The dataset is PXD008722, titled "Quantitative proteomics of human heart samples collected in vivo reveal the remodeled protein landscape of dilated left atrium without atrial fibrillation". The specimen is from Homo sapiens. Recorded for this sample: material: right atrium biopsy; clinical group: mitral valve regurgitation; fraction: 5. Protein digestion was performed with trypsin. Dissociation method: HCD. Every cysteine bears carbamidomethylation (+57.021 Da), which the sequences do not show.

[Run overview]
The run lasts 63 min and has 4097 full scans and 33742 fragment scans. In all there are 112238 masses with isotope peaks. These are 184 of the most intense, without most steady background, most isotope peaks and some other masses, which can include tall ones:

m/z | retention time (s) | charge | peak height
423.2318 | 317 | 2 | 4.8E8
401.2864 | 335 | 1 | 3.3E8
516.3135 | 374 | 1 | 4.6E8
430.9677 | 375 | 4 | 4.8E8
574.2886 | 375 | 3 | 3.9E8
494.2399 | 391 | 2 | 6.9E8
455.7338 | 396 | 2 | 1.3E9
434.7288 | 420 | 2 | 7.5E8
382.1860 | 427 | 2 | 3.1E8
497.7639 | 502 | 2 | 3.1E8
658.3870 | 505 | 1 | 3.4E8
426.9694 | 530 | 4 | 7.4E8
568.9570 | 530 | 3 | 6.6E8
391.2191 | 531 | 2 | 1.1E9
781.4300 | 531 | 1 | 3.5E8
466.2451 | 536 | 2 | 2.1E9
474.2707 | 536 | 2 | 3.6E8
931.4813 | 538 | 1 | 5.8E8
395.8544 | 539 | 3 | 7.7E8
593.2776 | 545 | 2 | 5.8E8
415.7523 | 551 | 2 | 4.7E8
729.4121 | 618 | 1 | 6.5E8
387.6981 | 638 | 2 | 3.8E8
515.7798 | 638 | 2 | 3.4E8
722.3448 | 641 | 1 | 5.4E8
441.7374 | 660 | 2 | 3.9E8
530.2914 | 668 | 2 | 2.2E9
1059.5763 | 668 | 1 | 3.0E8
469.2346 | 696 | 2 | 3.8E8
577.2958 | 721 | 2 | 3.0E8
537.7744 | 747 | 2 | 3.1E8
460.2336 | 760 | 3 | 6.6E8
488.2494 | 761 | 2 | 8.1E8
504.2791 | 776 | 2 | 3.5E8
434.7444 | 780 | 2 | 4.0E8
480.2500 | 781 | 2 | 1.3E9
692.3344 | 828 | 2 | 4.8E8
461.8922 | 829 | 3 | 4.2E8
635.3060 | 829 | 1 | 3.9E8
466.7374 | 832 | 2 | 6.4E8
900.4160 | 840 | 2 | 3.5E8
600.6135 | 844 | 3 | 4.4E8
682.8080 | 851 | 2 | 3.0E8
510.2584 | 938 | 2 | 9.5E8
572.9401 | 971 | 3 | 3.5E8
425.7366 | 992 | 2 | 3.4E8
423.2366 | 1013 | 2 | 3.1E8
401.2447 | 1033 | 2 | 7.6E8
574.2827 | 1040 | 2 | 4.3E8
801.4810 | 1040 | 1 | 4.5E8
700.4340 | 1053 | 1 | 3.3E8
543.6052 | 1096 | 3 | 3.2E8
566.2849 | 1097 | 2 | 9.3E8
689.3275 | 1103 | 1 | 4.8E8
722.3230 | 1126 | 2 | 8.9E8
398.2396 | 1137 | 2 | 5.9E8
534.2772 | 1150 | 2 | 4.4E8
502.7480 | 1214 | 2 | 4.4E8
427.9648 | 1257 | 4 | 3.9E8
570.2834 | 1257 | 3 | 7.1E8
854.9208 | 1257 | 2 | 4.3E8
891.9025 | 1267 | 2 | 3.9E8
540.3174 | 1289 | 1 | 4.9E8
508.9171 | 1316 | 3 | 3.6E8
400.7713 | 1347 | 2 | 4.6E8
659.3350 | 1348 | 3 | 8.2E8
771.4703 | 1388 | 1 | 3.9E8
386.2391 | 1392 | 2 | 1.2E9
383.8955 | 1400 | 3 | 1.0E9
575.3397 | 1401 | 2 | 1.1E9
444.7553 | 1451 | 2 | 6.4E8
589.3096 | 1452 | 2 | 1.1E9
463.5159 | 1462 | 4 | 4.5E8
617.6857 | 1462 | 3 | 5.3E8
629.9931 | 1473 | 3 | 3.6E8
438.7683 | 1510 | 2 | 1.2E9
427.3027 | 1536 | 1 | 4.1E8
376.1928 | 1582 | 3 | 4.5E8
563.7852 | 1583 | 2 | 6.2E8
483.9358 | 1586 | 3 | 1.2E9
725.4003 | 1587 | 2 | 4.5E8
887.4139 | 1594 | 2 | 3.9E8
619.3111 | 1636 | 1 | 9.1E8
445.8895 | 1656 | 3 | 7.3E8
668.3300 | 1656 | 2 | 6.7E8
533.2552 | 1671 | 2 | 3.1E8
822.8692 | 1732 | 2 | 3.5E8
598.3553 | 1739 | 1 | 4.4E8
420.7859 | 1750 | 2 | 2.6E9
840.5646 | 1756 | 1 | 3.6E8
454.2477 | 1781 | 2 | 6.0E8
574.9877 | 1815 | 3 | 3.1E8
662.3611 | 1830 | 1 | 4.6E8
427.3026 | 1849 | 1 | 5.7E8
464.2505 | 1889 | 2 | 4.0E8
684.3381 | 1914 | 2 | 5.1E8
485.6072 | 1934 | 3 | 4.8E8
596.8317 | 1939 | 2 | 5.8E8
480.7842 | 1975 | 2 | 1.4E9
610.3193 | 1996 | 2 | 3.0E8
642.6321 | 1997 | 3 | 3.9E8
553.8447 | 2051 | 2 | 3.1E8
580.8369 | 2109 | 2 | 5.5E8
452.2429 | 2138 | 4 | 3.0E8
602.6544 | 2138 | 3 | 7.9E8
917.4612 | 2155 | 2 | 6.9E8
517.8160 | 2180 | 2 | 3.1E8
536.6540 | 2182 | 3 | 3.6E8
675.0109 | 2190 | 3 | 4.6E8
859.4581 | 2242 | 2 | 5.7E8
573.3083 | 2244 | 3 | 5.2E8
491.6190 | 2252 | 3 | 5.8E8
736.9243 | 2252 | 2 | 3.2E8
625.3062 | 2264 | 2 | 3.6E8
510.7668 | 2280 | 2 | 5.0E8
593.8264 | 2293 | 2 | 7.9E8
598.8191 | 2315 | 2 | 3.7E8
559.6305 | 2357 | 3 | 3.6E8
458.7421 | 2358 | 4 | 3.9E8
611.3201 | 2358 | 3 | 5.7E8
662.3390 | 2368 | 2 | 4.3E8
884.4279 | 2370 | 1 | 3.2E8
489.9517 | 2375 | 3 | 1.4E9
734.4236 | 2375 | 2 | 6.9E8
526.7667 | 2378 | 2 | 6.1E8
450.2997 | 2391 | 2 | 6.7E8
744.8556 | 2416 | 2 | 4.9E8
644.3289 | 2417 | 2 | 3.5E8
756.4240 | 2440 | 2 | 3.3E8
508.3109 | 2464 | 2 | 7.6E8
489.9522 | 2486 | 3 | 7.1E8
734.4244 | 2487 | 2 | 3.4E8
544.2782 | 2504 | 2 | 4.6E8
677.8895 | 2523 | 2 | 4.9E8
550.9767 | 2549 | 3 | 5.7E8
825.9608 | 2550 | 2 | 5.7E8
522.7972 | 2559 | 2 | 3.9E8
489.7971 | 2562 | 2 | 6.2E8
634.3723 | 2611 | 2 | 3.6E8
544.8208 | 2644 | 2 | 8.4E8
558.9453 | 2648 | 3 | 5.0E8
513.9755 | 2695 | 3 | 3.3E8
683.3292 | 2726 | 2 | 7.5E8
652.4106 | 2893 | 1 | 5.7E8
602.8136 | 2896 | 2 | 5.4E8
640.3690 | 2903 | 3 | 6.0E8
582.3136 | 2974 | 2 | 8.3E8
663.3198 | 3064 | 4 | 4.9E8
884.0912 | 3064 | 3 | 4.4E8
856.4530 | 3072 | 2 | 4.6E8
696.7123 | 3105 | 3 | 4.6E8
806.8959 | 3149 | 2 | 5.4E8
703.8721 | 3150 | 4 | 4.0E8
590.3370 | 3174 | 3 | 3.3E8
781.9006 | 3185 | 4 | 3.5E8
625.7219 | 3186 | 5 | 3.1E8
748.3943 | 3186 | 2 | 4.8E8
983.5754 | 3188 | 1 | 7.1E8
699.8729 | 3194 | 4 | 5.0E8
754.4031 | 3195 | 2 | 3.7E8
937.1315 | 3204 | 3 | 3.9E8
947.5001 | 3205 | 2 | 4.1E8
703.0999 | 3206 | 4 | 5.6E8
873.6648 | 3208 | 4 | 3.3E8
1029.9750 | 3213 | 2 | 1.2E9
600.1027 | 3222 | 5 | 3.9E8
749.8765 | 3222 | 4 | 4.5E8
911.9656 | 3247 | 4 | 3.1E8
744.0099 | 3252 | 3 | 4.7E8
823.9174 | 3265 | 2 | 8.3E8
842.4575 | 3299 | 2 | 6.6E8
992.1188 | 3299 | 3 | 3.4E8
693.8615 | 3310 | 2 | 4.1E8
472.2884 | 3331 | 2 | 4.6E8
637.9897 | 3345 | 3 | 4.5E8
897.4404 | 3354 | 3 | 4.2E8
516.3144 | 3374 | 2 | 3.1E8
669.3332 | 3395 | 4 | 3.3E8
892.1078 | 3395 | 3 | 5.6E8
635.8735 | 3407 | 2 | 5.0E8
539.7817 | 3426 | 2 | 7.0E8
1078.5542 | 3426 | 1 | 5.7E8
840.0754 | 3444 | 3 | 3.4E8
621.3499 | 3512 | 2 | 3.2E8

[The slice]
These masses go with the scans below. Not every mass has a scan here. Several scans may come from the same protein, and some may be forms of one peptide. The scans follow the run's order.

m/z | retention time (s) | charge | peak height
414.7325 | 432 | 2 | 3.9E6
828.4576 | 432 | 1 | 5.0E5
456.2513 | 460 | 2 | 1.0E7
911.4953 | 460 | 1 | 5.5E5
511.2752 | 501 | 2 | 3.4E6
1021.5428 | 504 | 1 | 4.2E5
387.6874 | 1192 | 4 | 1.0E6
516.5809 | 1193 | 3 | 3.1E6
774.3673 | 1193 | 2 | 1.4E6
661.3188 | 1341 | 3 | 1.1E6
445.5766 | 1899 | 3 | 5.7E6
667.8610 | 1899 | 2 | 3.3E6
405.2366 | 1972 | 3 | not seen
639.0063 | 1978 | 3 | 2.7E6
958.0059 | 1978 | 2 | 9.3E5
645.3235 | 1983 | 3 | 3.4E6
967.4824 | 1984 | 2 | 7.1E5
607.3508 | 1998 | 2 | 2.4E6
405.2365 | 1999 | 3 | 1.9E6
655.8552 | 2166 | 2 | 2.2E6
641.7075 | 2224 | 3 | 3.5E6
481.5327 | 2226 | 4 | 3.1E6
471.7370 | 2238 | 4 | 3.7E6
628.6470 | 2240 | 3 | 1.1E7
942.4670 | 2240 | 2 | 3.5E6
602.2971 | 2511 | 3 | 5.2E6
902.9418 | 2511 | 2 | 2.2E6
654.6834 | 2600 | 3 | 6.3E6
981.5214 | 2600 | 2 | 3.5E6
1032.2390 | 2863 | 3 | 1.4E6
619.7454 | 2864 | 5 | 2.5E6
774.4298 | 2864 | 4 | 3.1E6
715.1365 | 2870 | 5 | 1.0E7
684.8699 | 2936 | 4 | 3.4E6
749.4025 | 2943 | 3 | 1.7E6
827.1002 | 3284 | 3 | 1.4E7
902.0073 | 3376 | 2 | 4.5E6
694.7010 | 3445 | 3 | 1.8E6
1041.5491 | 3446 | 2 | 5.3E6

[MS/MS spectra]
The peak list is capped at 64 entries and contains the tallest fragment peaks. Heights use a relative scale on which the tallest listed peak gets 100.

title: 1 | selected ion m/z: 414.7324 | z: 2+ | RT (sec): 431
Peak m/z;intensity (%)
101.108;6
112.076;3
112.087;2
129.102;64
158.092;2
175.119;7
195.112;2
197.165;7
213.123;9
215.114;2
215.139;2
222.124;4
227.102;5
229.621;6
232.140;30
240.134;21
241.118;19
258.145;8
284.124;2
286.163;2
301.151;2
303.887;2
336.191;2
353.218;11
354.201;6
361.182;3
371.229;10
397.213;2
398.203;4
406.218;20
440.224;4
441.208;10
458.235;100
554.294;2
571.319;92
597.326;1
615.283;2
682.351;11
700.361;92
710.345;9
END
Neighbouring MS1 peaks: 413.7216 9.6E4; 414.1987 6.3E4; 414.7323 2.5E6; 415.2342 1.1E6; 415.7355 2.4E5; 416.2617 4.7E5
Peptide candidates:
- KELPEGR 99%
Assignments: a1 = 101.108, Imm-R-NH3 = 112.087, y1-NH3 = 158.092, y1 = 175.119, y2-NH3 = 215.114, internal-PE = 227.102, y4^2 = 229.621, y2 = 232.140, b2-H2O = 240.134, b2-NH3 = 241.118, b2 = 258.145, internal-PEG = 284.124, y5^2 = 286.163, b3-H2O = 353.218, b3-NH3 = 354.201, y3 = 361.182, b3 = 371.229, p-NH3^2 = 406.218, y4-H2O = 440.224, y4-NH3 = 441.208, y4 = 458.235, y5-NH3 = 554.294, y5 = 571.319, b5 = 597.326, y6-H2O = 682.351, y6 = 700.361

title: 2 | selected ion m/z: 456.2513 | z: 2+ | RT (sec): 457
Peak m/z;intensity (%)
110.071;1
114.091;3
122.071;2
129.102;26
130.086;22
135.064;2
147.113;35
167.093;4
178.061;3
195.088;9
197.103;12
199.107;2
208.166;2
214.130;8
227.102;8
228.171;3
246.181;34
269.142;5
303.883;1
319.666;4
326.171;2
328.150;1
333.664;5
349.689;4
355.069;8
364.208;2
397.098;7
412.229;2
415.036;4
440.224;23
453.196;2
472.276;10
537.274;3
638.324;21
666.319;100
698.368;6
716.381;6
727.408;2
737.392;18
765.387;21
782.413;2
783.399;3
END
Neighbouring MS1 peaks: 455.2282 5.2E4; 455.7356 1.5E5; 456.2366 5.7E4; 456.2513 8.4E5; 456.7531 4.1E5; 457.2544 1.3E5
Peptide candidates:
- GRPEPEVK 99%
Assignments: y1-H2O = 129.102, y1-NH3 = 130.086, y1 = 147.113, b2-NH3 = 197.103, internal-PE-CO = 199.107, b2 = 214.130, internal-PE = 227.102, y2-H2O = 228.171, y2 = 246.181, b5^2 = 269.142, internal-PEV = 326.171, b6^2 = 333.664, y6^2 = 349.689, a4 = 412.229, b4 = 440.224, internal-PEPE = 453.196, y4 = 472.276, b5 = 537.274, a6 = 638.324, b6 = 666.319, y6 = 698.368, a7 = 737.392, b7 = 765.387

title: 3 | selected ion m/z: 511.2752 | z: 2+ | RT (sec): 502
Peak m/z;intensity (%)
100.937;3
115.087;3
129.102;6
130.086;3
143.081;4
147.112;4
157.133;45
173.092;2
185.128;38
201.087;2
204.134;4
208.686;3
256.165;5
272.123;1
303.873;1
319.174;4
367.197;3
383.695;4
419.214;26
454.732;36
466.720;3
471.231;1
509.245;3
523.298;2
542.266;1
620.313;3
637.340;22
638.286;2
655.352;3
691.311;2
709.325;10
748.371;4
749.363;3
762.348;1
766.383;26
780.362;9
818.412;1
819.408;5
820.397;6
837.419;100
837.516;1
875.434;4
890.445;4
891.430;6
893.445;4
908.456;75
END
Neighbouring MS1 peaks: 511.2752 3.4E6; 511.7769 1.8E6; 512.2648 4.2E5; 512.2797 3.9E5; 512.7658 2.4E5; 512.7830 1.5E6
Peptide candidates:
- IAAENRYGK 99%
Assignments: internal-AA-CO = 115.087, y1-H2O = 129.102, y1-NH3 = 130.086, internal-AA = 143.081, y1 = 147.112, a2 = 157.133, internal-AE-CO = 173.092, b2 = 185.128, internal-AE = 201.087, y2 = 204.134, b3 = 256.165, internal-AAE = 272.123, y5^2 = 319.174, y3 = 367.197, y6^2 = 383.695, y7^2 = 419.214, y8^2 = 454.732, internal-AENR = 471.231, y4 = 523.298, y5-NH3 = 620.313, y5 = 637.340, b6 = 655.352, y6-H2O = 748.371, y6-NH3 = 749.363, y6 = 766.383, b7 = 818.412, y7-H2O = 819.408, y7-NH3 = 820.397, y7 = 837.419, b8 = 875.434, y8-H2O = 890.445, y8-NH3 = 891.430, y8 = 908.456

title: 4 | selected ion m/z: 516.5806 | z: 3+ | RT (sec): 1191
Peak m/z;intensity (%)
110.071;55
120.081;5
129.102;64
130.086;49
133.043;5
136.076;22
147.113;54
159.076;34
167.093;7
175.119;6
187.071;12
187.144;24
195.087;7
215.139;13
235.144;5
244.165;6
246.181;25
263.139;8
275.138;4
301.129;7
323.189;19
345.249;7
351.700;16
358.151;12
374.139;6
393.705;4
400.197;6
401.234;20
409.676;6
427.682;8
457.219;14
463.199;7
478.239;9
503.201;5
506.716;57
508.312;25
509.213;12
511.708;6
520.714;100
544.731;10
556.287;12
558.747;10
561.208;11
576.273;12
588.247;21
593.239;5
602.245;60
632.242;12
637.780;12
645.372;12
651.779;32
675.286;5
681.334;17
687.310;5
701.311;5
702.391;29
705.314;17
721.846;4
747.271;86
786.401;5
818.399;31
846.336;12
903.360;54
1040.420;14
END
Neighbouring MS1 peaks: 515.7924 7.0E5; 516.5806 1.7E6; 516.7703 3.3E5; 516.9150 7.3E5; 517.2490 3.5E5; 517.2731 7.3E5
Peptide candidates:
- DACREDVGHYVVK 99%
Assignments: Imm-H = 110.071, y1-H2O = 129.102, y1-NH3 = 130.086, Imm-C(cam) = 133.043, Imm-Y = 136.076, y1 = 147.113, a2 = 159.076, internal-GH-CO = 167.093, b2 = 187.071, internal-GH = 195.087, internal-YV-CO = 235.144, y2 = 246.181, internal-YV = 263.139, internal-HY = 301.129, y5^2 = 323.189, y3 = 345.249, y6^2 = 351.700, internal-GHY = 358.151, b6^2 = 374.139, internal-HYV = 400.197, y7^2 = 401.234, internal-VGHY = 457.219, y12^3 = 478.239, b4 = 503.201, y4 = 508.312, b9-H2O^2 = 511.708, b9^2 = 520.714, internal-CRED = 561.208, b10-H2O^2 = 593.239, b10^2 = 602.245, b5 = 632.242, y5 = 645.372, b11^2 = 651.779, y11^2 = 681.334, b12^2 = 701.311, y6 = 702.391, b6 = 747.271, b7 = 846.336, b8 = 903.360, b9 = 1040.420

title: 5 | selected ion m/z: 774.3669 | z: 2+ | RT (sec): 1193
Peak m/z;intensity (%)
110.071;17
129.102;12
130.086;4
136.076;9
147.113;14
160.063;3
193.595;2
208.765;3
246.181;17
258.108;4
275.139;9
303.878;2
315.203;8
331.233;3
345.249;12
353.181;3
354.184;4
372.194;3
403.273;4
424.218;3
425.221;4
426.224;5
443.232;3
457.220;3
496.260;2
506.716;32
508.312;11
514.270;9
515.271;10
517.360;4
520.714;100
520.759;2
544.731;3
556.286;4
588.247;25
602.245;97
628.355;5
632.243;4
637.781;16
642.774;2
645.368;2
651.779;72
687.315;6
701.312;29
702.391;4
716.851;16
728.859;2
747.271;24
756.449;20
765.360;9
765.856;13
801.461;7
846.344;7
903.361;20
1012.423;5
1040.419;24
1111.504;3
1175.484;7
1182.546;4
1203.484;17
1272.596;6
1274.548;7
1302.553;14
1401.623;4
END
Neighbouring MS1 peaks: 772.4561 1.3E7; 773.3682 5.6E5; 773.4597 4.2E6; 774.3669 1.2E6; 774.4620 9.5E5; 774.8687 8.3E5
Same neutral mass as scan 4, in a different charge state and at about the same time. The peaks in common include that scan's b11^2, b12^2, y1, y2, y3, y4, y5 and y6.
Peptide candidates:
- DACREDVGHYVVK 99%
Assignments: Imm-H = 110.071, y1-H2O = 129.102, y1-NH3 = 130.086, Imm-Y = 136.076, y1 = 147.113, y2 = 246.181, y3 = 345.249, internal-VGHY = 457.220, y4 = 508.312, b9^2 = 520.714, b10^2 = 602.245, b5 = 632.243, b11-H2O^2 = 642.774, y5 = 645.368, b11^2 = 651.779, b12^2 = 701.312, y6 = 702.391, y12^2 = 716.851, b6 = 747.271, p-H2O^2 = 765.360, p-NH3^2 = 765.856, y7 = 801.461, b7 = 846.344, b8 = 903.361, a9 = 1012.423, b9 = 1040.419, a10 = 1175.484, b10 = 1203.484, a11 = 1274.548, b11 = 1302.553, b12 = 1401.623

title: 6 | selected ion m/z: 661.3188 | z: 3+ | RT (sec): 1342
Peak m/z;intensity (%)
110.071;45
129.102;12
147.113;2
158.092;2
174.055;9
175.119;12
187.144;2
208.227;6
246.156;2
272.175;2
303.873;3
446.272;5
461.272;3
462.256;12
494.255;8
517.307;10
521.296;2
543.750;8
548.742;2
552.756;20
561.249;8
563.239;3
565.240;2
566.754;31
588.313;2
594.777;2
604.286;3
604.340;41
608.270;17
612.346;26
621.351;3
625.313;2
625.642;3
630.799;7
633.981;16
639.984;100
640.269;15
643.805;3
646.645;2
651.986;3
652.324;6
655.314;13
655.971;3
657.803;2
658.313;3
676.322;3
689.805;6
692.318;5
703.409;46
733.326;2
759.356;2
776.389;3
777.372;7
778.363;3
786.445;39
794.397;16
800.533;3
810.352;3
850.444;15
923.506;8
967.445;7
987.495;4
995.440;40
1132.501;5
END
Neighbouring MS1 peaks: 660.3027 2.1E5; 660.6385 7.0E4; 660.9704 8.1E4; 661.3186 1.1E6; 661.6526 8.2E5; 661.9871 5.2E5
Peptide candidates:
- RDTTTTTW(+31.99)HM(+15.99)VSATVAR 90%
Assignments: Imm-H = 110.071, y1-NH3 = 158.092, y1 = 175.119, y2 = 246.156, y4 = 446.272, y9-CH4SO^2 = 462.256, y9^2 = 494.255, y5 = 517.307, b9^2 = 566.754, y10-NH3^2 = 594.777, y6 = 604.340, p-CH4SO^3 = 639.984, b10^2 = 640.269, p-H2O^3 = 655.314, b6-H2O = 658.313, b6 = 676.322, b11^2 = 689.805, y7 = 703.409, b12^2 = 733.326, b7-H2O = 759.356, b7 = 777.372, y8-CH4SO = 786.445, b14-H2O^2 = 810.352, y8 = 850.444, y9-CH4SO = 923.506, a8 = 967.445, y9 = 987.495, b8 = 995.440, b9 = 1132.501

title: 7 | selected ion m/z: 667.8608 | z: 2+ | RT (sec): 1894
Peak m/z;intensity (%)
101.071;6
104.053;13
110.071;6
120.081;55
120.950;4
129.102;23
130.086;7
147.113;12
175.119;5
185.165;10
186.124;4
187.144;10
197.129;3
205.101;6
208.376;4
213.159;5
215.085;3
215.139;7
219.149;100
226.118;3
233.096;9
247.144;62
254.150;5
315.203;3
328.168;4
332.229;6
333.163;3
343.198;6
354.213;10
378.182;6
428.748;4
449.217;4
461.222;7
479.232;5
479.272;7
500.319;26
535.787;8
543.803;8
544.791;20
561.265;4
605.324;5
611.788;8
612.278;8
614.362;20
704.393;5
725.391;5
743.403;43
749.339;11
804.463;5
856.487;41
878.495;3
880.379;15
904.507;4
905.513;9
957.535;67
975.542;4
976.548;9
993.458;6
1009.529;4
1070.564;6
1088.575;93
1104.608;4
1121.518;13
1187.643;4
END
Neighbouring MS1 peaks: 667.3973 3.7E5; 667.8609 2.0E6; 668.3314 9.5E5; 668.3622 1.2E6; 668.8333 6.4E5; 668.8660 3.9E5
Peptide candidates:
- FVMTIENPAGKK 99%
Assignments: Imm-M = 104.053, Imm-F = 120.081, y1-H2O = 129.102, y1-NH3 = 130.086, y1 = 147.113, internal-GK = 186.124, internal-TI-CO = 187.144, internal-TI-H2O = 197.129, internal-MT-CO = 205.101, internal-MT-H2O = 215.085, internal-TI = 215.139, a2 = 219.149, internal-PAG = 226.118, internal-MT = 233.096, b2 = 247.144, y3-NH3 = 315.203, y3 = 332.229, internal-PAGK = 354.213, b3 = 378.182, y8^2 = 428.748, b4-H2O = 461.222, b4 = 479.232, y9^2 = 479.272, y5 = 500.319, y10-H2O^2 = 535.787, y10^2 = 544.791, y6 = 614.362, y7-H2O = 725.391, y7 = 743.403, y8 = 856.487, y9 = 957.535, y10-H2O = 1070.564, y10 = 1088.575, y11 = 1187.643

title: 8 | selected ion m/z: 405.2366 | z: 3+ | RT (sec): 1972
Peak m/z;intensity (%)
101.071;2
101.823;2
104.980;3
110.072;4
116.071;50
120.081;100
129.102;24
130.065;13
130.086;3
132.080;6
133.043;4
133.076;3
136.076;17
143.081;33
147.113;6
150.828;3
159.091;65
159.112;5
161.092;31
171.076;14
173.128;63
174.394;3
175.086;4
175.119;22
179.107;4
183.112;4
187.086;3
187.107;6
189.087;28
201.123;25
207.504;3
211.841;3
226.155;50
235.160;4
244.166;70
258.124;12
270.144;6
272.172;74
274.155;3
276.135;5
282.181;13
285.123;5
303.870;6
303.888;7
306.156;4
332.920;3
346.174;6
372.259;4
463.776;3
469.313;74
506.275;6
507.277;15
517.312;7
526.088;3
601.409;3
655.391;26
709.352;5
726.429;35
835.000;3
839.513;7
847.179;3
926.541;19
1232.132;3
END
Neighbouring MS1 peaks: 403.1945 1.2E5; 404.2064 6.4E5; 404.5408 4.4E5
Peptide candidates:
- STVSLAWPKPK 99%
Assignments: y1-H2O = 129.102, y1-NH3 = 130.086, y1 = 147.113, Imm-W = 159.091, a2 = 161.092, b2-H2O = 171.076, b2 = 189.087, y2-H2O = 226.155, y4^2 = 235.160, y2 = 244.166, b3-H2O = 270.144, y3 = 372.259, y8^2 = 463.776, y4 = 469.313, y5 = 655.391, y6 = 726.429, y7 = 839.513, y8 = 926.541

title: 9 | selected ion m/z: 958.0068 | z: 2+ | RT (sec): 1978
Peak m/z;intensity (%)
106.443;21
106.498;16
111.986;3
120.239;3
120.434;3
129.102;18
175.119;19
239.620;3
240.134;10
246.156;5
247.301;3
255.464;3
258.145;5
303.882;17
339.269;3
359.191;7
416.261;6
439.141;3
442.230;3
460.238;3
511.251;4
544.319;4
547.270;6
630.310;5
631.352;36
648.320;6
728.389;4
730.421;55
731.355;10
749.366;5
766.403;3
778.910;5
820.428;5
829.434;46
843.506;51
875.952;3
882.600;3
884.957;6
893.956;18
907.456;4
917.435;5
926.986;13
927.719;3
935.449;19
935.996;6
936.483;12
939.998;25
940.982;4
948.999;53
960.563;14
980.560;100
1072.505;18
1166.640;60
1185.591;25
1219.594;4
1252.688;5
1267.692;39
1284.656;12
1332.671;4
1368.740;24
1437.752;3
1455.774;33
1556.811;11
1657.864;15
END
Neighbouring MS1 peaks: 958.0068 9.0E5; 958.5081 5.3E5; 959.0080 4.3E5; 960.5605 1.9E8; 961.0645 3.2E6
Peptide candidates:
- KETTSTTWHIVSQAVAR 99%
Assignments: y1 = 175.119, b2-H2O = 240.134, y2 = 246.156, b2 = 258.145, b3 = 359.191, y4 = 416.261, b4-H2O = 442.230, b4 = 460.238, y5 = 544.319, b5 = 547.270, b6-H2O = 630.310, y6 = 631.352, b6 = 648.320, y13^2 = 728.389, y7 = 730.421, b7-H2O = 731.355, b7 = 749.366, y14^2 = 778.910, y15-H2O^2 = 820.428, y15^2 = 829.434, y8 = 843.506, y16-H2O^2 = 884.957, y16^2 = 893.956, a8 = 907.456, b8-H2O = 917.435, b8 = 935.449, p-H2O^2 = 948.999, y9 = 980.560, b9 = 1072.505, y10 = 1166.640, b10 = 1185.591, y11 = 1267.692, b11 = 1284.656, y12 = 1368.740, y13-H2O = 1437.752, y13 = 1455.774, y14 = 1556.811, y15 = 1657.864

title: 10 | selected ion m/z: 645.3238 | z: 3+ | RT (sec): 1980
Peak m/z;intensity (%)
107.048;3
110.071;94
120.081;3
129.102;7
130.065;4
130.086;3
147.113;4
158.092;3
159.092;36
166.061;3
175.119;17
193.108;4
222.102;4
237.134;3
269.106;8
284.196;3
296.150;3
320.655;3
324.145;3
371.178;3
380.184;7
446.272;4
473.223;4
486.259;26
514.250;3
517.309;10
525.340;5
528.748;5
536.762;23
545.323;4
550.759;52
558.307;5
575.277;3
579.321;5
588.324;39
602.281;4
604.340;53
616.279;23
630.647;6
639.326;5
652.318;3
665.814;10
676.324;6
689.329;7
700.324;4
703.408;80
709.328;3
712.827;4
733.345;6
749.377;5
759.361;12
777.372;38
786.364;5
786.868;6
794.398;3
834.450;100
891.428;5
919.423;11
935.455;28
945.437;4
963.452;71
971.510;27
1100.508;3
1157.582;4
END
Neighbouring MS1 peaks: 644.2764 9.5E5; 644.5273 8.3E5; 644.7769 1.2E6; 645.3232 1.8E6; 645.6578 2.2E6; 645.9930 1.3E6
Compared with scan 6, this peptide measures about 47.98 Da lighter. Shared peaks include scan 6's b6, b7, y1, y4, y5, y6 and y7. Moved by the same mass, divided by the ion's charge: that scan's b10^2 to 616.279, b11^2 to 665.814, b12^2 to 709.328.
Peptide candidates:
- RDTTTTTWHMVSATVAR 99%
Assignments: Imm-H = 110.071, y1-NH3 = 158.092, Imm-W = 159.092, y1 = 175.119, internal-HM = 269.106, internal-WH-CO = 296.150, internal-WH = 324.145, b7-H2O^2 = 380.184, y4 = 446.272, b8-H2O^2 = 473.223, y9^2 = 486.259, y5 = 517.309, b9^2 = 550.759, b5 = 575.277, y6 = 604.340, b10^2 = 616.279, b11^2 = 665.814, b6 = 676.324, b12-H2O^2 = 700.324, y7 = 703.408, b12^2 = 709.328, a7 = 749.377, b7-H2O = 759.361, b7 = 777.372, b14-H2O^2 = 786.364, b14-H2O^2 iso1 = 786.868, y8 = 834.450, a8 = 935.455, b8-H2O = 945.437, b8 = 963.452, y9 = 971.510, b9 = 1100.508, y10 = 1157.582

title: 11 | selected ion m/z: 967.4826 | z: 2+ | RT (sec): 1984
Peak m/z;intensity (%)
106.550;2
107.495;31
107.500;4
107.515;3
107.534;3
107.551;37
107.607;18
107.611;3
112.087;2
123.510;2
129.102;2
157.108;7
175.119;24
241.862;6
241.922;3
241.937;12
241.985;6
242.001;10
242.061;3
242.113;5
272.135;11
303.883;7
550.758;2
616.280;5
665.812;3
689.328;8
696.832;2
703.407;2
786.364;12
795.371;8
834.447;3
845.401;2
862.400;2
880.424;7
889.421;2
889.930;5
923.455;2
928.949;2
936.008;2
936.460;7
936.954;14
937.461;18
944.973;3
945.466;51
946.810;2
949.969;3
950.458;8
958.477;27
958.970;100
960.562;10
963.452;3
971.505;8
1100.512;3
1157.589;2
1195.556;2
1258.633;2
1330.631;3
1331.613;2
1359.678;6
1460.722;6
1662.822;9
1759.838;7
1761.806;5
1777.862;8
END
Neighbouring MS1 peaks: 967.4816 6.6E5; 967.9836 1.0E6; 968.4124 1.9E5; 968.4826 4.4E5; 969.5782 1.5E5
The same neutral mass as scan 10, at another charge and at about the same time. The peaks in common include that scan's b9^2, b10^2, b11^2, y1, y7, y8, y9 and y10.
Peptide candidates:
- RDTTTTTWHMVSATVAR 99%
Assignments: Imm-R-NH3 = 112.087, y1-H2O = 157.108, y1 = 175.119, b2 = 272.135, b9^2 = 550.758, b10^2 = 616.280, b11^2 = 665.812, y7 = 703.407, b14-H2O^2 = 786.364, b14^2 = 795.371, y8 = 834.447, b16^2 = 880.424, y16^2 = 889.421, p-H2O^2 = 958.477, p-NH3^2 = 958.970, b8 = 963.452, y9 = 971.505, b9 = 1100.512, y10 = 1157.589, y11 = 1258.633, y12 = 1359.678, y13 = 1460.722, y15 = 1662.822, b16 = 1759.838, y16 = 1777.862

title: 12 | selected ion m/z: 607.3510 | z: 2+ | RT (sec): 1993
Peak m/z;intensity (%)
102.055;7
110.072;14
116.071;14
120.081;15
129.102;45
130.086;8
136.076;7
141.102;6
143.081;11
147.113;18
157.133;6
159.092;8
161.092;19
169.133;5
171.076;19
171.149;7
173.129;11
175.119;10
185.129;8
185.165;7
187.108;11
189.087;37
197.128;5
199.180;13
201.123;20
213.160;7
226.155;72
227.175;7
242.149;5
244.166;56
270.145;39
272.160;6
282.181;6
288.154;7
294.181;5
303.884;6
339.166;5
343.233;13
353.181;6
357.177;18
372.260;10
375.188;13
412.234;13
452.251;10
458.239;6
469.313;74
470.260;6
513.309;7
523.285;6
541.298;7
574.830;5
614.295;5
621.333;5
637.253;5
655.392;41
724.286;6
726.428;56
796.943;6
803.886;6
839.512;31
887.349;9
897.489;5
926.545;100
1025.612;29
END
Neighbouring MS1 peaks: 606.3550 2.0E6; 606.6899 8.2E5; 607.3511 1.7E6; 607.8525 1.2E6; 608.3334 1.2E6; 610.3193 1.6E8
Same neutral mass as scan 8, in a different charge state and at about the same time. The peaks in common include scan 8's y1, y2, y3, y4, y5, y6, y7 and y8.
Peptide candidates:
- STVSLAWPKPK 99%
Assignments: y1-H2O = 129.102, y1-NH3 = 130.086, y1 = 147.113, internal-LA-CO = 157.133, Imm-W = 159.092, a2 = 161.092, b2-H2O = 171.076, internal-TV-CO = 173.129, internal-LA = 185.129, internal-VS = 187.108, b2 = 189.087, internal-TV = 201.123, y2-H2O = 226.155, y2 = 244.166, b3-H2O = 270.145, internal-SLA = 272.160, b3 = 288.154, b4-H2O = 357.177, y3 = 372.260, b4 = 375.188, internal-WPK = 412.234, internal-SLAW = 458.239, y4 = 469.313, b5-H2O = 470.260, y9^2 = 513.309, b6-H2O = 541.298, y5 = 655.392, y6 = 726.428, y7 = 839.512, y8 = 926.545, y9 = 1025.612

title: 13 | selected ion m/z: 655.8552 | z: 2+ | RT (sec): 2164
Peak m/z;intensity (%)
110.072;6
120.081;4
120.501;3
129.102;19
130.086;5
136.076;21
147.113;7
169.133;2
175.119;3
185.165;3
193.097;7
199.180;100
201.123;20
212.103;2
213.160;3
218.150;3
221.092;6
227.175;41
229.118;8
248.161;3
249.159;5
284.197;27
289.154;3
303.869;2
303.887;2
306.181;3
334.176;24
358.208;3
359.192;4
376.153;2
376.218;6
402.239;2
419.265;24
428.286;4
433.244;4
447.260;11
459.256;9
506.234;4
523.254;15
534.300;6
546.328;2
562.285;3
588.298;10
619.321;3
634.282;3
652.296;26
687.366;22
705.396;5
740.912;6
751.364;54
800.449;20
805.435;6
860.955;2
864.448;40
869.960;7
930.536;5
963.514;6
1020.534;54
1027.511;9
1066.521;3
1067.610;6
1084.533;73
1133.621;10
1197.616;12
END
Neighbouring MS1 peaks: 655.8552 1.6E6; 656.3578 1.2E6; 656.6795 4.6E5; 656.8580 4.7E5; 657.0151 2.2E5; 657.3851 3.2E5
Peptide candidates:
- ILGYIVEM(+15.99)QTK 99%
Assignments: y1-H2O = 129.102, y1-NH3 = 130.086, Imm-Y = 136.076, y1 = 147.113, internal-IV-CO = 185.165, internal-GY-CO = 193.097, a2 = 199.180, internal-VE-CO = 201.123, internal-IV = 213.160, internal-GY = 221.092, b2 = 227.175, internal-VE = 229.118, y2 = 248.161, b3 = 284.197, internal-LGY = 334.176, y3-H2O = 358.208, y3-NH3 = 359.192, internal-VEM(+15.99) = 376.153, y3 = 376.218, a4 = 419.265, internal-GYIV = 433.244, b4 = 447.260, y4-CH4SO = 459.256, y4 = 523.254, y5-CH4SO = 588.298, y5-H2O = 634.282, y5 = 652.296, y6-CH4SO = 687.366, y6 = 751.364, y7-CH4SO = 800.449, y7 = 864.448, y8-CH4SO = 963.514, y9-CH4SO = 1020.534, y8 = 1027.511, y9-H2O = 1066.521, y9 = 1084.533, y10-CH4SO = 1133.621, y10 = 1197.616

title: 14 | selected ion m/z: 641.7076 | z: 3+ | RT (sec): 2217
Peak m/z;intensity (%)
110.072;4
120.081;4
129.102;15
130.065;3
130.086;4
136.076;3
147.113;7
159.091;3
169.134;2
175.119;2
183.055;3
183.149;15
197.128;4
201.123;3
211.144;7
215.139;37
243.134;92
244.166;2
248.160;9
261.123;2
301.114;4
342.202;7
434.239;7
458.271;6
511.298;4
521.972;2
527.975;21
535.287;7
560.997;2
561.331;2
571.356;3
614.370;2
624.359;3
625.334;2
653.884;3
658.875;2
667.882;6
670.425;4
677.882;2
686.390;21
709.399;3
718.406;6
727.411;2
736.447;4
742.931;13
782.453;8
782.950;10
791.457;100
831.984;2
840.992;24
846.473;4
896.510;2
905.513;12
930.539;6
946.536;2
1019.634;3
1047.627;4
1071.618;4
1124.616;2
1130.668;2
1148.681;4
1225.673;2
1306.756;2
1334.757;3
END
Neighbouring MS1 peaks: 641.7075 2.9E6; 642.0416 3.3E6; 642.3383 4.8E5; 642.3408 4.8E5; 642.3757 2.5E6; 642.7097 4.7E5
Peptide candidates:
- IEVPISGRPKPTITWTK 99%
Assignments: y1-H2O = 129.102, y1-NH3 = 130.086, y1 = 147.113, Imm-W = 159.091, internal-VP-CO = 169.134, internal-PI-CO = 183.149, internal-VP = 197.128, internal-IS = 201.123, internal-PI = 211.144, a2 = 215.139, b2 = 243.134, y2 = 248.160, b3 = 342.202, y3 = 434.239, internal-PISGR = 511.298, y14^3 = 527.975, y4 = 535.287, y15^3 = 560.997, y15^3 iso1 = 561.331, y12-NH3^2 = 677.882, y12^2 = 686.390, y13^2 = 742.931, y14-H2O^2 = 782.453, y14-NH3^2 = 782.950, y14^2 = 791.457, y15-H2O^2 = 831.984, y15^2 = 840.992, y7 = 846.473, y16-H2O^2 = 896.510, y16^2 = 905.513, y9 = 1071.618

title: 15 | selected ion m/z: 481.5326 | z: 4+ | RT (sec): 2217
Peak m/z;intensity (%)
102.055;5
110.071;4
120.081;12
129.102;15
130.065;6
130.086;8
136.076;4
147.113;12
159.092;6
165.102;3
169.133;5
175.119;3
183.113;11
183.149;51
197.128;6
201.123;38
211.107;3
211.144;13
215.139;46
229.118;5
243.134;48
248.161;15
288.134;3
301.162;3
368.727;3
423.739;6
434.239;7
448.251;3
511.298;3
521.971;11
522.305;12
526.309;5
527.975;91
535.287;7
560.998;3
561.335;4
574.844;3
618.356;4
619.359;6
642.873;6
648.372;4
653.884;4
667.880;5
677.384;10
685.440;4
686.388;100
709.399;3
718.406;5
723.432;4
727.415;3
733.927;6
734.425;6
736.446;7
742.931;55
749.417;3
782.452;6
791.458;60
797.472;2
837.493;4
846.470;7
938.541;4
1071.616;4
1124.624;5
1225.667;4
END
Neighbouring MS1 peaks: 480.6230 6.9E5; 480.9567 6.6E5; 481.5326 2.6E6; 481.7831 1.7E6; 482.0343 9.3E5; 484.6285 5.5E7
The same neutral mass as scan 14, in a different charge state and at about the same time. Shared peaks include scan 14's y4, y7, y9, y12^2, y13^2, y14^2, y14^3 and y15^3.
Peptide candidates:
- IEVPISGRPKPTITWTK 99%
Assignments: Imm-E = 102.055, y1-H2O = 129.102, y1-NH3 = 130.086, y1 = 147.113, Imm-W = 159.092, internal-VP-CO = 169.133, internal-IS-H2O = 183.113, internal-PI-CO = 183.149, internal-VP = 197.128, internal-IS = 201.123, internal-EV-H2O = 211.107, internal-PI = 211.144, a2 = 215.139, internal-EV = 229.118, b2 = 243.134, y2 = 248.161, internal-TW = 288.134, internal-SGR = 301.162, y7^2 = 423.739, y3 = 434.239, internal-PISGR = 511.298, y14^3 = 527.975, y4 = 535.287, y15^3 = 560.998, y15^3 iso1 = 561.335, y11^2 = 642.873, y5 = 648.372, y12-H2O^2 = 677.384, y12^2 = 686.388, y13-H2O^2 = 733.927, y13-NH3^2 = 734.425, y13^2 = 742.931, y6 = 749.417, y14-H2O^2 = 782.452, y14^2 = 791.458, y7 = 846.470, y9 = 1071.616

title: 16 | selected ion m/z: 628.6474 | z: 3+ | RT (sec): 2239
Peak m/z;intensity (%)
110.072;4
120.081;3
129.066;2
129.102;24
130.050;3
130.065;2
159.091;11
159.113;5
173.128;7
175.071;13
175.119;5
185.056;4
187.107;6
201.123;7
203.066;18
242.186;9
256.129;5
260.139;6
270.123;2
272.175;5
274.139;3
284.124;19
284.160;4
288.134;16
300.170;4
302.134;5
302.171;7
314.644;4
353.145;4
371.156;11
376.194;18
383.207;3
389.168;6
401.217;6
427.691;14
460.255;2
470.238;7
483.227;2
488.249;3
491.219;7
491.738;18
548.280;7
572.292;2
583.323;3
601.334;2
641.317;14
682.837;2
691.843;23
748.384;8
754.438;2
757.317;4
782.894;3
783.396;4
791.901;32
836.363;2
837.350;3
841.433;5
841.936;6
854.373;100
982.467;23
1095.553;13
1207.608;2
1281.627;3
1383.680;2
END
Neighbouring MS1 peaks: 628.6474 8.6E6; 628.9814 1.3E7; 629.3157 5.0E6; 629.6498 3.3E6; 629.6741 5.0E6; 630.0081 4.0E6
Peptide candidates:
- DSVSLTWLKPEHDGGSR 99%
Assignments: Imm-H = 110.072, Imm-W = 159.091, internal-SV-CO = 159.113, internal-SL-CO = 173.128, a2 = 175.071, y1 = 175.119, b2-H2O = 185.056, internal-SV = 187.107, internal-SL = 201.123, b2 = 203.066, internal-LK = 242.186, internal-TW-CO = 260.139, internal-TW-H2O = 270.123, internal-WL-CO = 272.175, a3 = 274.139, b3-H2O = 284.124, internal-SLT-H2O = 284.160, internal-TW = 288.134, internal-WL = 300.170, b3 = 302.134, internal-SLT = 302.171, y6^2 = 314.644, b4-H2O = 371.156, y4 = 376.194, internal-LTW-H2O = 383.207, b4 = 389.168, internal-LTW = 401.217, y8^2 = 427.691, y9-NH3^2 = 483.227, internal-SLTW = 488.249, y5 = 491.219, y9^2 = 491.738, y10^2 = 548.280, y11^2 = 641.317, y12-H2O^2 = 682.837, y12^2 = 691.843, y13^2 = 748.384, y7 = 757.317, y14-H2O^2 = 782.894, y14-H2O^2 iso1 = 783.396, y14^2 = 791.901, y8-H2O = 836.363, y8-NH3 = 837.350, y15^2 = 841.433, y15^2 iso1 = 841.936, y8 = 854.373, y9 = 982.467, y10 = 1095.553, y11 = 1281.627

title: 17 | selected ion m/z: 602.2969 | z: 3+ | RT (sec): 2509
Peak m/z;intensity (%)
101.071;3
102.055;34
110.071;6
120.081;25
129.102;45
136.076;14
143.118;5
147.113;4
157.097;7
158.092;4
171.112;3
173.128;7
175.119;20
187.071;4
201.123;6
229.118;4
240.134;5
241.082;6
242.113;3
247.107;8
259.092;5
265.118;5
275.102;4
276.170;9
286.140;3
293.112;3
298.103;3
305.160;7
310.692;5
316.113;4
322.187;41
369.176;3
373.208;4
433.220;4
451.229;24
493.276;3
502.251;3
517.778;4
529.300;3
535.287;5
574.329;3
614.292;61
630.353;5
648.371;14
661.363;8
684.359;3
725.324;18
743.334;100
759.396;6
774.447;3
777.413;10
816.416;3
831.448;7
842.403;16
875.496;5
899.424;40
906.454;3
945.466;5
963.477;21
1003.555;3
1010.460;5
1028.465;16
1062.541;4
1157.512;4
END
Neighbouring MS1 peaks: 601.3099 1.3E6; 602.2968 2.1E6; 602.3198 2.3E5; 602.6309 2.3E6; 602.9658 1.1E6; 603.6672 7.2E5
Peptide candidates:
- FKTTGLEEGVEYEFR 95%
Assignments: Imm-E = 102.055, Imm-F = 120.081, internal-GV-CO = 129.102, Imm-Y = 136.076, internal-GL-CO = 143.118, internal-GV = 157.097, y1-NH3 = 158.092, internal-GL = 171.112, y1 = 175.119, internal-EG = 187.071, internal-VE-CO = 201.123, internal-VE = 229.118, internal-EE-H2O = 241.082, internal-EE = 259.092, internal-EY-CO = 265.118, internal-EY-H2O = 275.102, b2 = 276.170, internal-EGV = 286.140, internal-EY = 293.112, internal-EEG-H2O = 298.103, y2-NH3 = 305.160, internal-EEG = 316.113, y2 = 322.187, internal-TTGL = 373.208, y3-H2O = 433.220, y3 = 451.229, b5 = 535.287, y4 = 614.292, b6 = 648.371, y5-H2O = 725.324, y5 = 743.334, b7-H2O = 759.396, b7 = 777.413, y6 = 842.403, y7 = 899.424, b8 = 906.454, b9-H2O = 945.466, b9 = 963.477, y8-H2O = 1010.460, y8 = 1028.465, b10 = 1062.541, y9 = 1157.512

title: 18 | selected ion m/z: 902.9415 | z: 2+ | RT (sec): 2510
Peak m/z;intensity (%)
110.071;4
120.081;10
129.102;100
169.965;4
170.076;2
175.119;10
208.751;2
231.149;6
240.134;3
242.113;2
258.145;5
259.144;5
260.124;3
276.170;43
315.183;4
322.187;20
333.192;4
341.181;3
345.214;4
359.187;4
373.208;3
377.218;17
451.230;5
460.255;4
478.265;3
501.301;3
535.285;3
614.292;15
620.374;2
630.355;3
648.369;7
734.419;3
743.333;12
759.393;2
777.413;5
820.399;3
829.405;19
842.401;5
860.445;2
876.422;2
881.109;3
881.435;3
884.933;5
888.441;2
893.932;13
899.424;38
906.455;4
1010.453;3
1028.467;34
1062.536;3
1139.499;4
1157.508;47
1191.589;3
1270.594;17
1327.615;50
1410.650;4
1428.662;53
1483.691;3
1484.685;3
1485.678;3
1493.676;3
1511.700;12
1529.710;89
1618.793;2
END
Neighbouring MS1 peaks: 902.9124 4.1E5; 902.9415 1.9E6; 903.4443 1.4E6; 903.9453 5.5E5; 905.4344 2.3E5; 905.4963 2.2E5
The same neutral mass as scan 17, in a different charge state and at about the same time. Recurring here: that scan's y2, y3, y4, y5, y6, y7, y8 and y9.
Peptide candidates:
- FKTTGLEEGVEYEFR 99%
Assignments: Imm-F = 120.081, y1 = 175.119, internal-TTG-H2O = 242.113, b2-NH3 = 259.144, internal-TTG = 260.124, b2 = 276.170, y2 = 322.187, internal-TTGL = 373.208, b3 = 377.218, y3 = 451.230, b4-H2O = 460.255, b4 = 478.265, b5 = 535.285, y4 = 614.292, a6 = 620.374, b6-H2O = 630.355, b6 = 648.369, y5 = 743.333, b7 = 777.413, y14-H2O^2 = 820.399, y14^2 = 829.405, y6 = 842.401, b8-H2O = 888.441, p-H2O^2 = 893.932, y7 = 899.424, b8 = 906.455, y8-H2O = 1010.453, y8 = 1028.467, b10 = 1062.536, y9-H2O = 1139.499, y9 = 1157.508, b11 = 1191.589, y10 = 1270.594, y11 = 1327.615, y12-H2O = 1410.650, y12 = 1428.662, b13 = 1483.691, b13 iso1 = 1484.685, b13 iso2 = 1485.678, y13-H2O = 1511.700, y13 = 1529.710

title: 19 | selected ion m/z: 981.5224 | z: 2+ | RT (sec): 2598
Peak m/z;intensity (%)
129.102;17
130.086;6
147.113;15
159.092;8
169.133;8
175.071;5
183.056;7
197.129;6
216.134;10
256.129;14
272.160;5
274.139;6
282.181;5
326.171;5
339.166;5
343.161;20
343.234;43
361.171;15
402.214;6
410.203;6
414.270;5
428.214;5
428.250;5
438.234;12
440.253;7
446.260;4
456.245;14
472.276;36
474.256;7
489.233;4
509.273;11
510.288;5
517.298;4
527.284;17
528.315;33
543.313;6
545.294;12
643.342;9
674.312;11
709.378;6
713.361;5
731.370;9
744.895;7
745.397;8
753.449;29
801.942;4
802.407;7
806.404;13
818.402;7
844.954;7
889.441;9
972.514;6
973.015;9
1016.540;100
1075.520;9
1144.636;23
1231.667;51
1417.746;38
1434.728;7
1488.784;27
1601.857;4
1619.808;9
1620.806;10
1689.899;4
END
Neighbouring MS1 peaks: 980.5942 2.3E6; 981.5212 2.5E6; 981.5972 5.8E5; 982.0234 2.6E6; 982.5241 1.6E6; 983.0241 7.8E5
Peptide candidates:
- SSVSLAWSKPIYDGGAPVK 99%
Assignments: y1-H2O = 129.102, y1-NH3 = 130.086, y1 = 147.113, Imm-W = 159.092, internal-PV-CO = 169.133, b2 = 175.071, internal-PV = 197.129, internal-SK = 216.134, b3-H2O = 256.129, internal-SLA = 272.160, b3 = 274.139, b4-H2O = 343.161, y3 = 343.234, b4 = 361.171, internal-WSK = 402.214, y4 = 414.270, a5 = 446.260, b5-H2O = 456.245, b5 = 474.256, internal-PIYD = 489.233, a6 = 517.298, b6-H2O = 527.284, y6 = 528.315, b6 = 545.294, y7 = 643.342, y13^2 = 709.378, b7-H2O = 713.361, b7 = 731.370, y14^2 = 744.895, y14^2 iso1 = 745.397, y8 = 806.404, b8 = 818.402, y16^2 = 844.954, p-H2O^2 = 972.514, p-NH3^2 = 973.015, y10 = 1016.540, y11 = 1144.636, y12 = 1231.667, y13 = 1417.746, b13 = 1434.728, y14 = 1488.784, y15 = 1601.857, b16 = 1619.808, b16 iso1 = 1620.806

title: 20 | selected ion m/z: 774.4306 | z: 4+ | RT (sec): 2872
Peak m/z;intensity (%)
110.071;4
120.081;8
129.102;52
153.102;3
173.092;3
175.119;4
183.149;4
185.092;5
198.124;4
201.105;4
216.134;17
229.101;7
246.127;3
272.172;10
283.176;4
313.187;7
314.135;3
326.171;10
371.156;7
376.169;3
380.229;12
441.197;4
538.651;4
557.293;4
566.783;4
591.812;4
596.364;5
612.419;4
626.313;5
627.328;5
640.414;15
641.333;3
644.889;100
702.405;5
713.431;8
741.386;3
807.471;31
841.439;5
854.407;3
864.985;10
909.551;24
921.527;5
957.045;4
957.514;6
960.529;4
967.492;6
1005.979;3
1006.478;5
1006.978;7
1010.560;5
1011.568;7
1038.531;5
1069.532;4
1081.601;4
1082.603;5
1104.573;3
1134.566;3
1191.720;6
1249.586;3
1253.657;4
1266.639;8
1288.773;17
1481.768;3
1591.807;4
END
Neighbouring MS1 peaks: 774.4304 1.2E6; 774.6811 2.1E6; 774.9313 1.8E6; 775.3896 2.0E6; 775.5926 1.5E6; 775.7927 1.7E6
Peptide candidates:
- SKPSKPSEPMLALDPIDPPGKPVPLNITR 99%
Assignments: y1 = 175.119, internal-PS = 185.092, b2-H2O = 198.124, internal-PM-CO = 201.105, b2 = 216.134, internal-PM = 229.101, internal-PGK = 283.176, b3 = 313.187, internal-PSE = 314.135, internal-LDP = 326.171, internal-PPGK = 380.229, internal-DPID = 441.197, y15^3 = 538.651, b11^2 = 591.812, y11^2 = 596.364, internal-PSKPSE = 626.313, b12^2 = 627.328, internal-PMLALD = 641.333, y12^2 = 644.889, y13^2 = 702.405, y6 = 713.431, b14^2 = 741.386, y15^2 = 807.471, b8 = 841.439, y16^2 = 864.985, y8 = 909.551, y17^2 = 921.527, y18^2 = 957.045, y27^3 = 960.529, b10 = 1069.532, y11 = 1191.720, b12 = 1253.657, y12 = 1288.773, b14 = 1481.768

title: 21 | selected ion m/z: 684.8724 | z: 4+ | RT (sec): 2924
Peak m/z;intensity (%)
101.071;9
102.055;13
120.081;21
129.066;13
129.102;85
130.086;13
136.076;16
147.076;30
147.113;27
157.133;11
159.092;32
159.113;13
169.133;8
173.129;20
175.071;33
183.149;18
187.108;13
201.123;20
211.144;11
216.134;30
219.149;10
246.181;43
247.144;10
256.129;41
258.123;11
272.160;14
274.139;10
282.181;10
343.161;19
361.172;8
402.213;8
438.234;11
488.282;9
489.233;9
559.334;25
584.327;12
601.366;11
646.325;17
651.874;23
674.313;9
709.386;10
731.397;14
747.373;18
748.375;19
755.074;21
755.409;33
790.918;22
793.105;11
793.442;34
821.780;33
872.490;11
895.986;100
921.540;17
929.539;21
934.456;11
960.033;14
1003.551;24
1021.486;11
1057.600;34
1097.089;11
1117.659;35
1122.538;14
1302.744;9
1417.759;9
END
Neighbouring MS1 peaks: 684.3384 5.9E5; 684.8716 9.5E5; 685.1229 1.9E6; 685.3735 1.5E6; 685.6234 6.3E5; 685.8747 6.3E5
Relative to scan 19, this peptide measures about 774.43 Da heavier. Shared peaks include that scan's b2, b3, b4 and y1. Shifted by that mass: that scan's y3 to 1117.659 (y10 here), y6 to 1302.744 (y13 here), y7 to 1417.759 (y14 here).
Peptide candidates:
- SSVSLAWSKPIYDGGAPVKGYVVEVK 99%
Assignments: internal-GA-CO = 101.071, Imm-E = 102.055, internal-GA = 129.066, y1-H2O = 129.102, y1-NH3 = 130.086, Imm-Y = 136.076, a2 = 147.076, y1 = 147.113, Imm-W = 159.092, internal-SV-CO = 159.113, internal-SL-CO = 173.129, b2 = 175.071, internal-PI-CO = 183.149, internal-SV = 187.108, internal-SL = 201.123, internal-PI = 211.144, internal-SK = 216.134, y2 = 246.181, b3-H2O = 256.129, internal-AW = 258.123, internal-SLA = 272.160, b3 = 274.139, b4-H2O = 343.161, b4 = 361.172, internal-WSK = 402.213, internal-PIYD = 489.233, y10^2 = 559.334, y13^2 = 651.874, y14^2 = 709.386, y20^3 = 731.397, y15^2 = 790.918, y7 = 793.442, y23^3 = 821.780, y17^2 = 895.986, y8 = 921.540, y18^2 = 960.033, y19^2 = 1003.551, y10 = 1117.659, y13 = 1302.744, y14 = 1417.759

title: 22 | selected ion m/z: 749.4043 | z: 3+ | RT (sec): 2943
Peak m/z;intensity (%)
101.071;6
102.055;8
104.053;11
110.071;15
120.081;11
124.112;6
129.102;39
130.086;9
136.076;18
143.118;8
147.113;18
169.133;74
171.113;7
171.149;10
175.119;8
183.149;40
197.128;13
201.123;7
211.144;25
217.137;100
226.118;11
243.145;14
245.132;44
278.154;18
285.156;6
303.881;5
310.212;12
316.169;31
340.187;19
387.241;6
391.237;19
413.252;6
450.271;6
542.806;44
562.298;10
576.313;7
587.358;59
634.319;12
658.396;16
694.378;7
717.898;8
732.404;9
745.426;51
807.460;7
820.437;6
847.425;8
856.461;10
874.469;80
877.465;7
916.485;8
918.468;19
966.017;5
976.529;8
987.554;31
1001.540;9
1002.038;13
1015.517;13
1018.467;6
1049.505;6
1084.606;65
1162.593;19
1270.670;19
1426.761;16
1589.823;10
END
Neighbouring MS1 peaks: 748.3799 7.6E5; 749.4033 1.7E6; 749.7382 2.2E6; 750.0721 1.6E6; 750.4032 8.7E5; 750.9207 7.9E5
Peptide candidates:
- IMAVNKYGVGEPLESAPVLMK 99%
Assignments: Imm-E = 102.055, Imm-M = 104.053, y1-H2O = 129.102, y1-NH3 = 130.086, Imm-Y = 136.076, internal-AV-CO = 143.118, y1 = 147.113, internal-PV-CO = 169.133, internal-AV = 171.113, internal-PL-CO = 183.149, internal-PV = 197.128, internal-PL = 211.144, a2 = 217.137, internal-NK = 243.145, b2 = 245.132, y2 = 278.154, internal-AVN = 285.156, internal-PVL = 310.212, b3 = 316.169, internal-EPL = 340.187, y3 = 391.237, internal-AVNK = 413.252, y10^2 = 542.806, y5 = 587.358, y6 = 658.396, y7 = 745.426, b7 = 820.437, y8-H2O = 856.461, y8 = 874.469, b8 = 877.465, y17^2 = 916.485, y18^2 = 966.017, b9 = 976.529, y9 = 987.554, y19^2 = 1001.540, y19^2 iso1 = 1002.038, y10 = 1084.606, b11 = 1162.593, y12 = 1270.670, y14 = 1426.761, y15 = 1589.823

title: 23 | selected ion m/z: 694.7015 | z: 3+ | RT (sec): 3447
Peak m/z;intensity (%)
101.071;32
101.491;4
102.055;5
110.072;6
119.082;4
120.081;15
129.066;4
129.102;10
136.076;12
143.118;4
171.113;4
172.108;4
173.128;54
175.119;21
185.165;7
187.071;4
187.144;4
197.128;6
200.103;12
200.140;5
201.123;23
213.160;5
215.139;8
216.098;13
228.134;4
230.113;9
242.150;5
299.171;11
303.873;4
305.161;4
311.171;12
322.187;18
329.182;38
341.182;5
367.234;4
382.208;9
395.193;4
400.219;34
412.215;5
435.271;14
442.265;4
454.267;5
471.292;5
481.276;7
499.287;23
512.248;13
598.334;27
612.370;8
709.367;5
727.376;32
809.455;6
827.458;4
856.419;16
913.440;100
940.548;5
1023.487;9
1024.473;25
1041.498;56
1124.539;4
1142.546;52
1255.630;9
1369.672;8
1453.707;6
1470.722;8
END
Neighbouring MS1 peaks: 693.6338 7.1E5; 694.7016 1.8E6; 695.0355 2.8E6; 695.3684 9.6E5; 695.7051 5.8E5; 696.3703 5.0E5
Peptide candidates:
- SLQAVITNLTQGEEYLFR 99%
Assignments: Imm-Q = 101.071, Imm-E = 102.055, Imm-F = 120.081, Imm-Y = 136.076, internal-AV-CO = 143.118, internal-AV = 171.113, internal-QA-CO = 172.108, a2 = 173.128, y1 = 175.119, internal-VI-CO = 185.165, internal-GE = 187.071, internal-IT-CO = 187.144, internal-IT-H2O = 197.128, internal-QA = 200.103, internal-NL-CO = 200.140, b2 = 201.123, internal-VI = 213.160, internal-IT = 215.139, internal-TN = 216.098, internal-NL = 228.134, internal-TQ = 230.113, internal-LQ = 242.150, internal-QAV = 299.171, y2-NH3 = 305.161, b3-H2O = 311.171, y2 = 322.187, b3 = 329.182, b4-H2O = 382.208, b4 = 400.219, y3 = 435.271, internal-ITNL = 442.265, a5 = 471.292, b5-H2O = 481.276, b5 = 499.287, y8-H2O^2 = 512.248, y4 = 598.334, b6 = 612.370, y5-H2O = 709.367, y5 = 727.376, b8-H2O = 809.455, b8 = 827.458, y6 = 856.419, y7 = 913.440, b9 = 940.548, y8-H2O = 1023.487, y8-NH3 = 1024.473, y8 = 1041.498, y9-H2O = 1124.539, y9 = 1142.546, y10 = 1255.630, y11 = 1369.672, y12-NH3 = 1453.707, y12 = 1470.722

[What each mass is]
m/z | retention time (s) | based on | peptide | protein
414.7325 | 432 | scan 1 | KELPEGR | TTN
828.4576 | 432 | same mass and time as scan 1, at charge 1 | KELPEGR | TTN
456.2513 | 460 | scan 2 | GRPEPEVK | TTN
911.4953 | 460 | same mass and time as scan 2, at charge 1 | GRPEPEVK | TTN
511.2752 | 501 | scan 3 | IAAENRYGK | TTN
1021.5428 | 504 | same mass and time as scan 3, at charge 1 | IAAENRYGK | TTN
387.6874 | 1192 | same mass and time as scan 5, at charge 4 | DACREDVGHYVVK | TTN
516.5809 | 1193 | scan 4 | DACREDVGHYVVK | TTN
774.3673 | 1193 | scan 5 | DACREDVGHYVVK | TTN
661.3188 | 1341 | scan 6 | RDTTTTTW(+31.99)HM(+15.99)VSATVAR | TTN
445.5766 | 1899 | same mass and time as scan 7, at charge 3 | FVMTIENPAGKK | TTN
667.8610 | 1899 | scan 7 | FVMTIENPAGKK | TTN
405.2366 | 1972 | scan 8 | STVSLAWPKPK | TTN
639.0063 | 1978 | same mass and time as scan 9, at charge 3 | KETTSTTWHIVSQAVAR | TTN
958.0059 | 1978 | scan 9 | KETTSTTWHIVSQAVAR | TTN
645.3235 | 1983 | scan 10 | RDTTTTTWHMVSATVAR | TTN
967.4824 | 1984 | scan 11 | RDTTTTTWHMVSATVAR | TTN
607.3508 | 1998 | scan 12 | STVSLAWPKPK | TTN
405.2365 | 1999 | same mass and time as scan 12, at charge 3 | STVSLAWPKPK | TTN
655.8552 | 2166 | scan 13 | ILGYIVEM(+15.99)QTK | TTN
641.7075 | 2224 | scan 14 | IEVPISGRPKPTITWTK | TTN
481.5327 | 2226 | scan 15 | IEVPISGRPKPTITWTK | TTN
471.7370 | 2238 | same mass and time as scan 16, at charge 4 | DSVSLTWLKPEHDGGSR | TTN
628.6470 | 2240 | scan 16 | DSVSLTWLKPEHDGGSR | TTN
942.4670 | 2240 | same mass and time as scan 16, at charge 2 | DSVSLTWLKPEHDGGSR | TTN
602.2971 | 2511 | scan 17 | FKTTGLEEGVEYEFR | TTN
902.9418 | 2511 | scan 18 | FKTTGLEEGVEYEFR | TTN
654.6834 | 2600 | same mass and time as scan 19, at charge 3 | SSVSLAWSKPIYDGGAPVK | TTN
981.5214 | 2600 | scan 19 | SSVSLAWSKPIYDGGAPVK | TTN
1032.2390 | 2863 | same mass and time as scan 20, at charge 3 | SKPSKPSEPMLALDPIDPPGKPVPLNITR | TTN
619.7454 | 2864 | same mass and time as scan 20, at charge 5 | SKPSKPSEPMLALDPIDPPGKPVPLNITR | TTN
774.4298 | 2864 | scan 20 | SKPSKPSEPMLALDPIDPPGKPVPLNITR | TTN
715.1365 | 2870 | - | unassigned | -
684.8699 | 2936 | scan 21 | SSVSLAWSKPIYDGGAPVKGYVVEVK | TTN
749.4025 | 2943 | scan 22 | IMAVNKYGVGEPLESAPVLMK | TTN
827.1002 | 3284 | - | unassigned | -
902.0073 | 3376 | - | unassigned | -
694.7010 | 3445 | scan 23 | SLQAVITNLTQGEEYLFR | TTN
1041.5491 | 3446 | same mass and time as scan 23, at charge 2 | SLQAVITNLTQGEEYLFR | TTN

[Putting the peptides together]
- Scans 1, 2, 3, 4, 5, 6, 7, 8, 9, 10, 11, 12, 13, 14, 15, 16, 17, 18, 19, 20, 21, 22 and 23: 17 peptides of Titin (TTN, Q8WZ42). These scans cover residues 21772-21783, 21906-21916, 22269-22297, 23007-23017, 23136-23148, 23242-23250, 23327-23341, 23405-23411, 24112-24129, 24176-24192, 24720-24740, 25372-25388, 25944-25969, 26060-26067, 26454-26470 and 27316-27332 of its 34350 residues.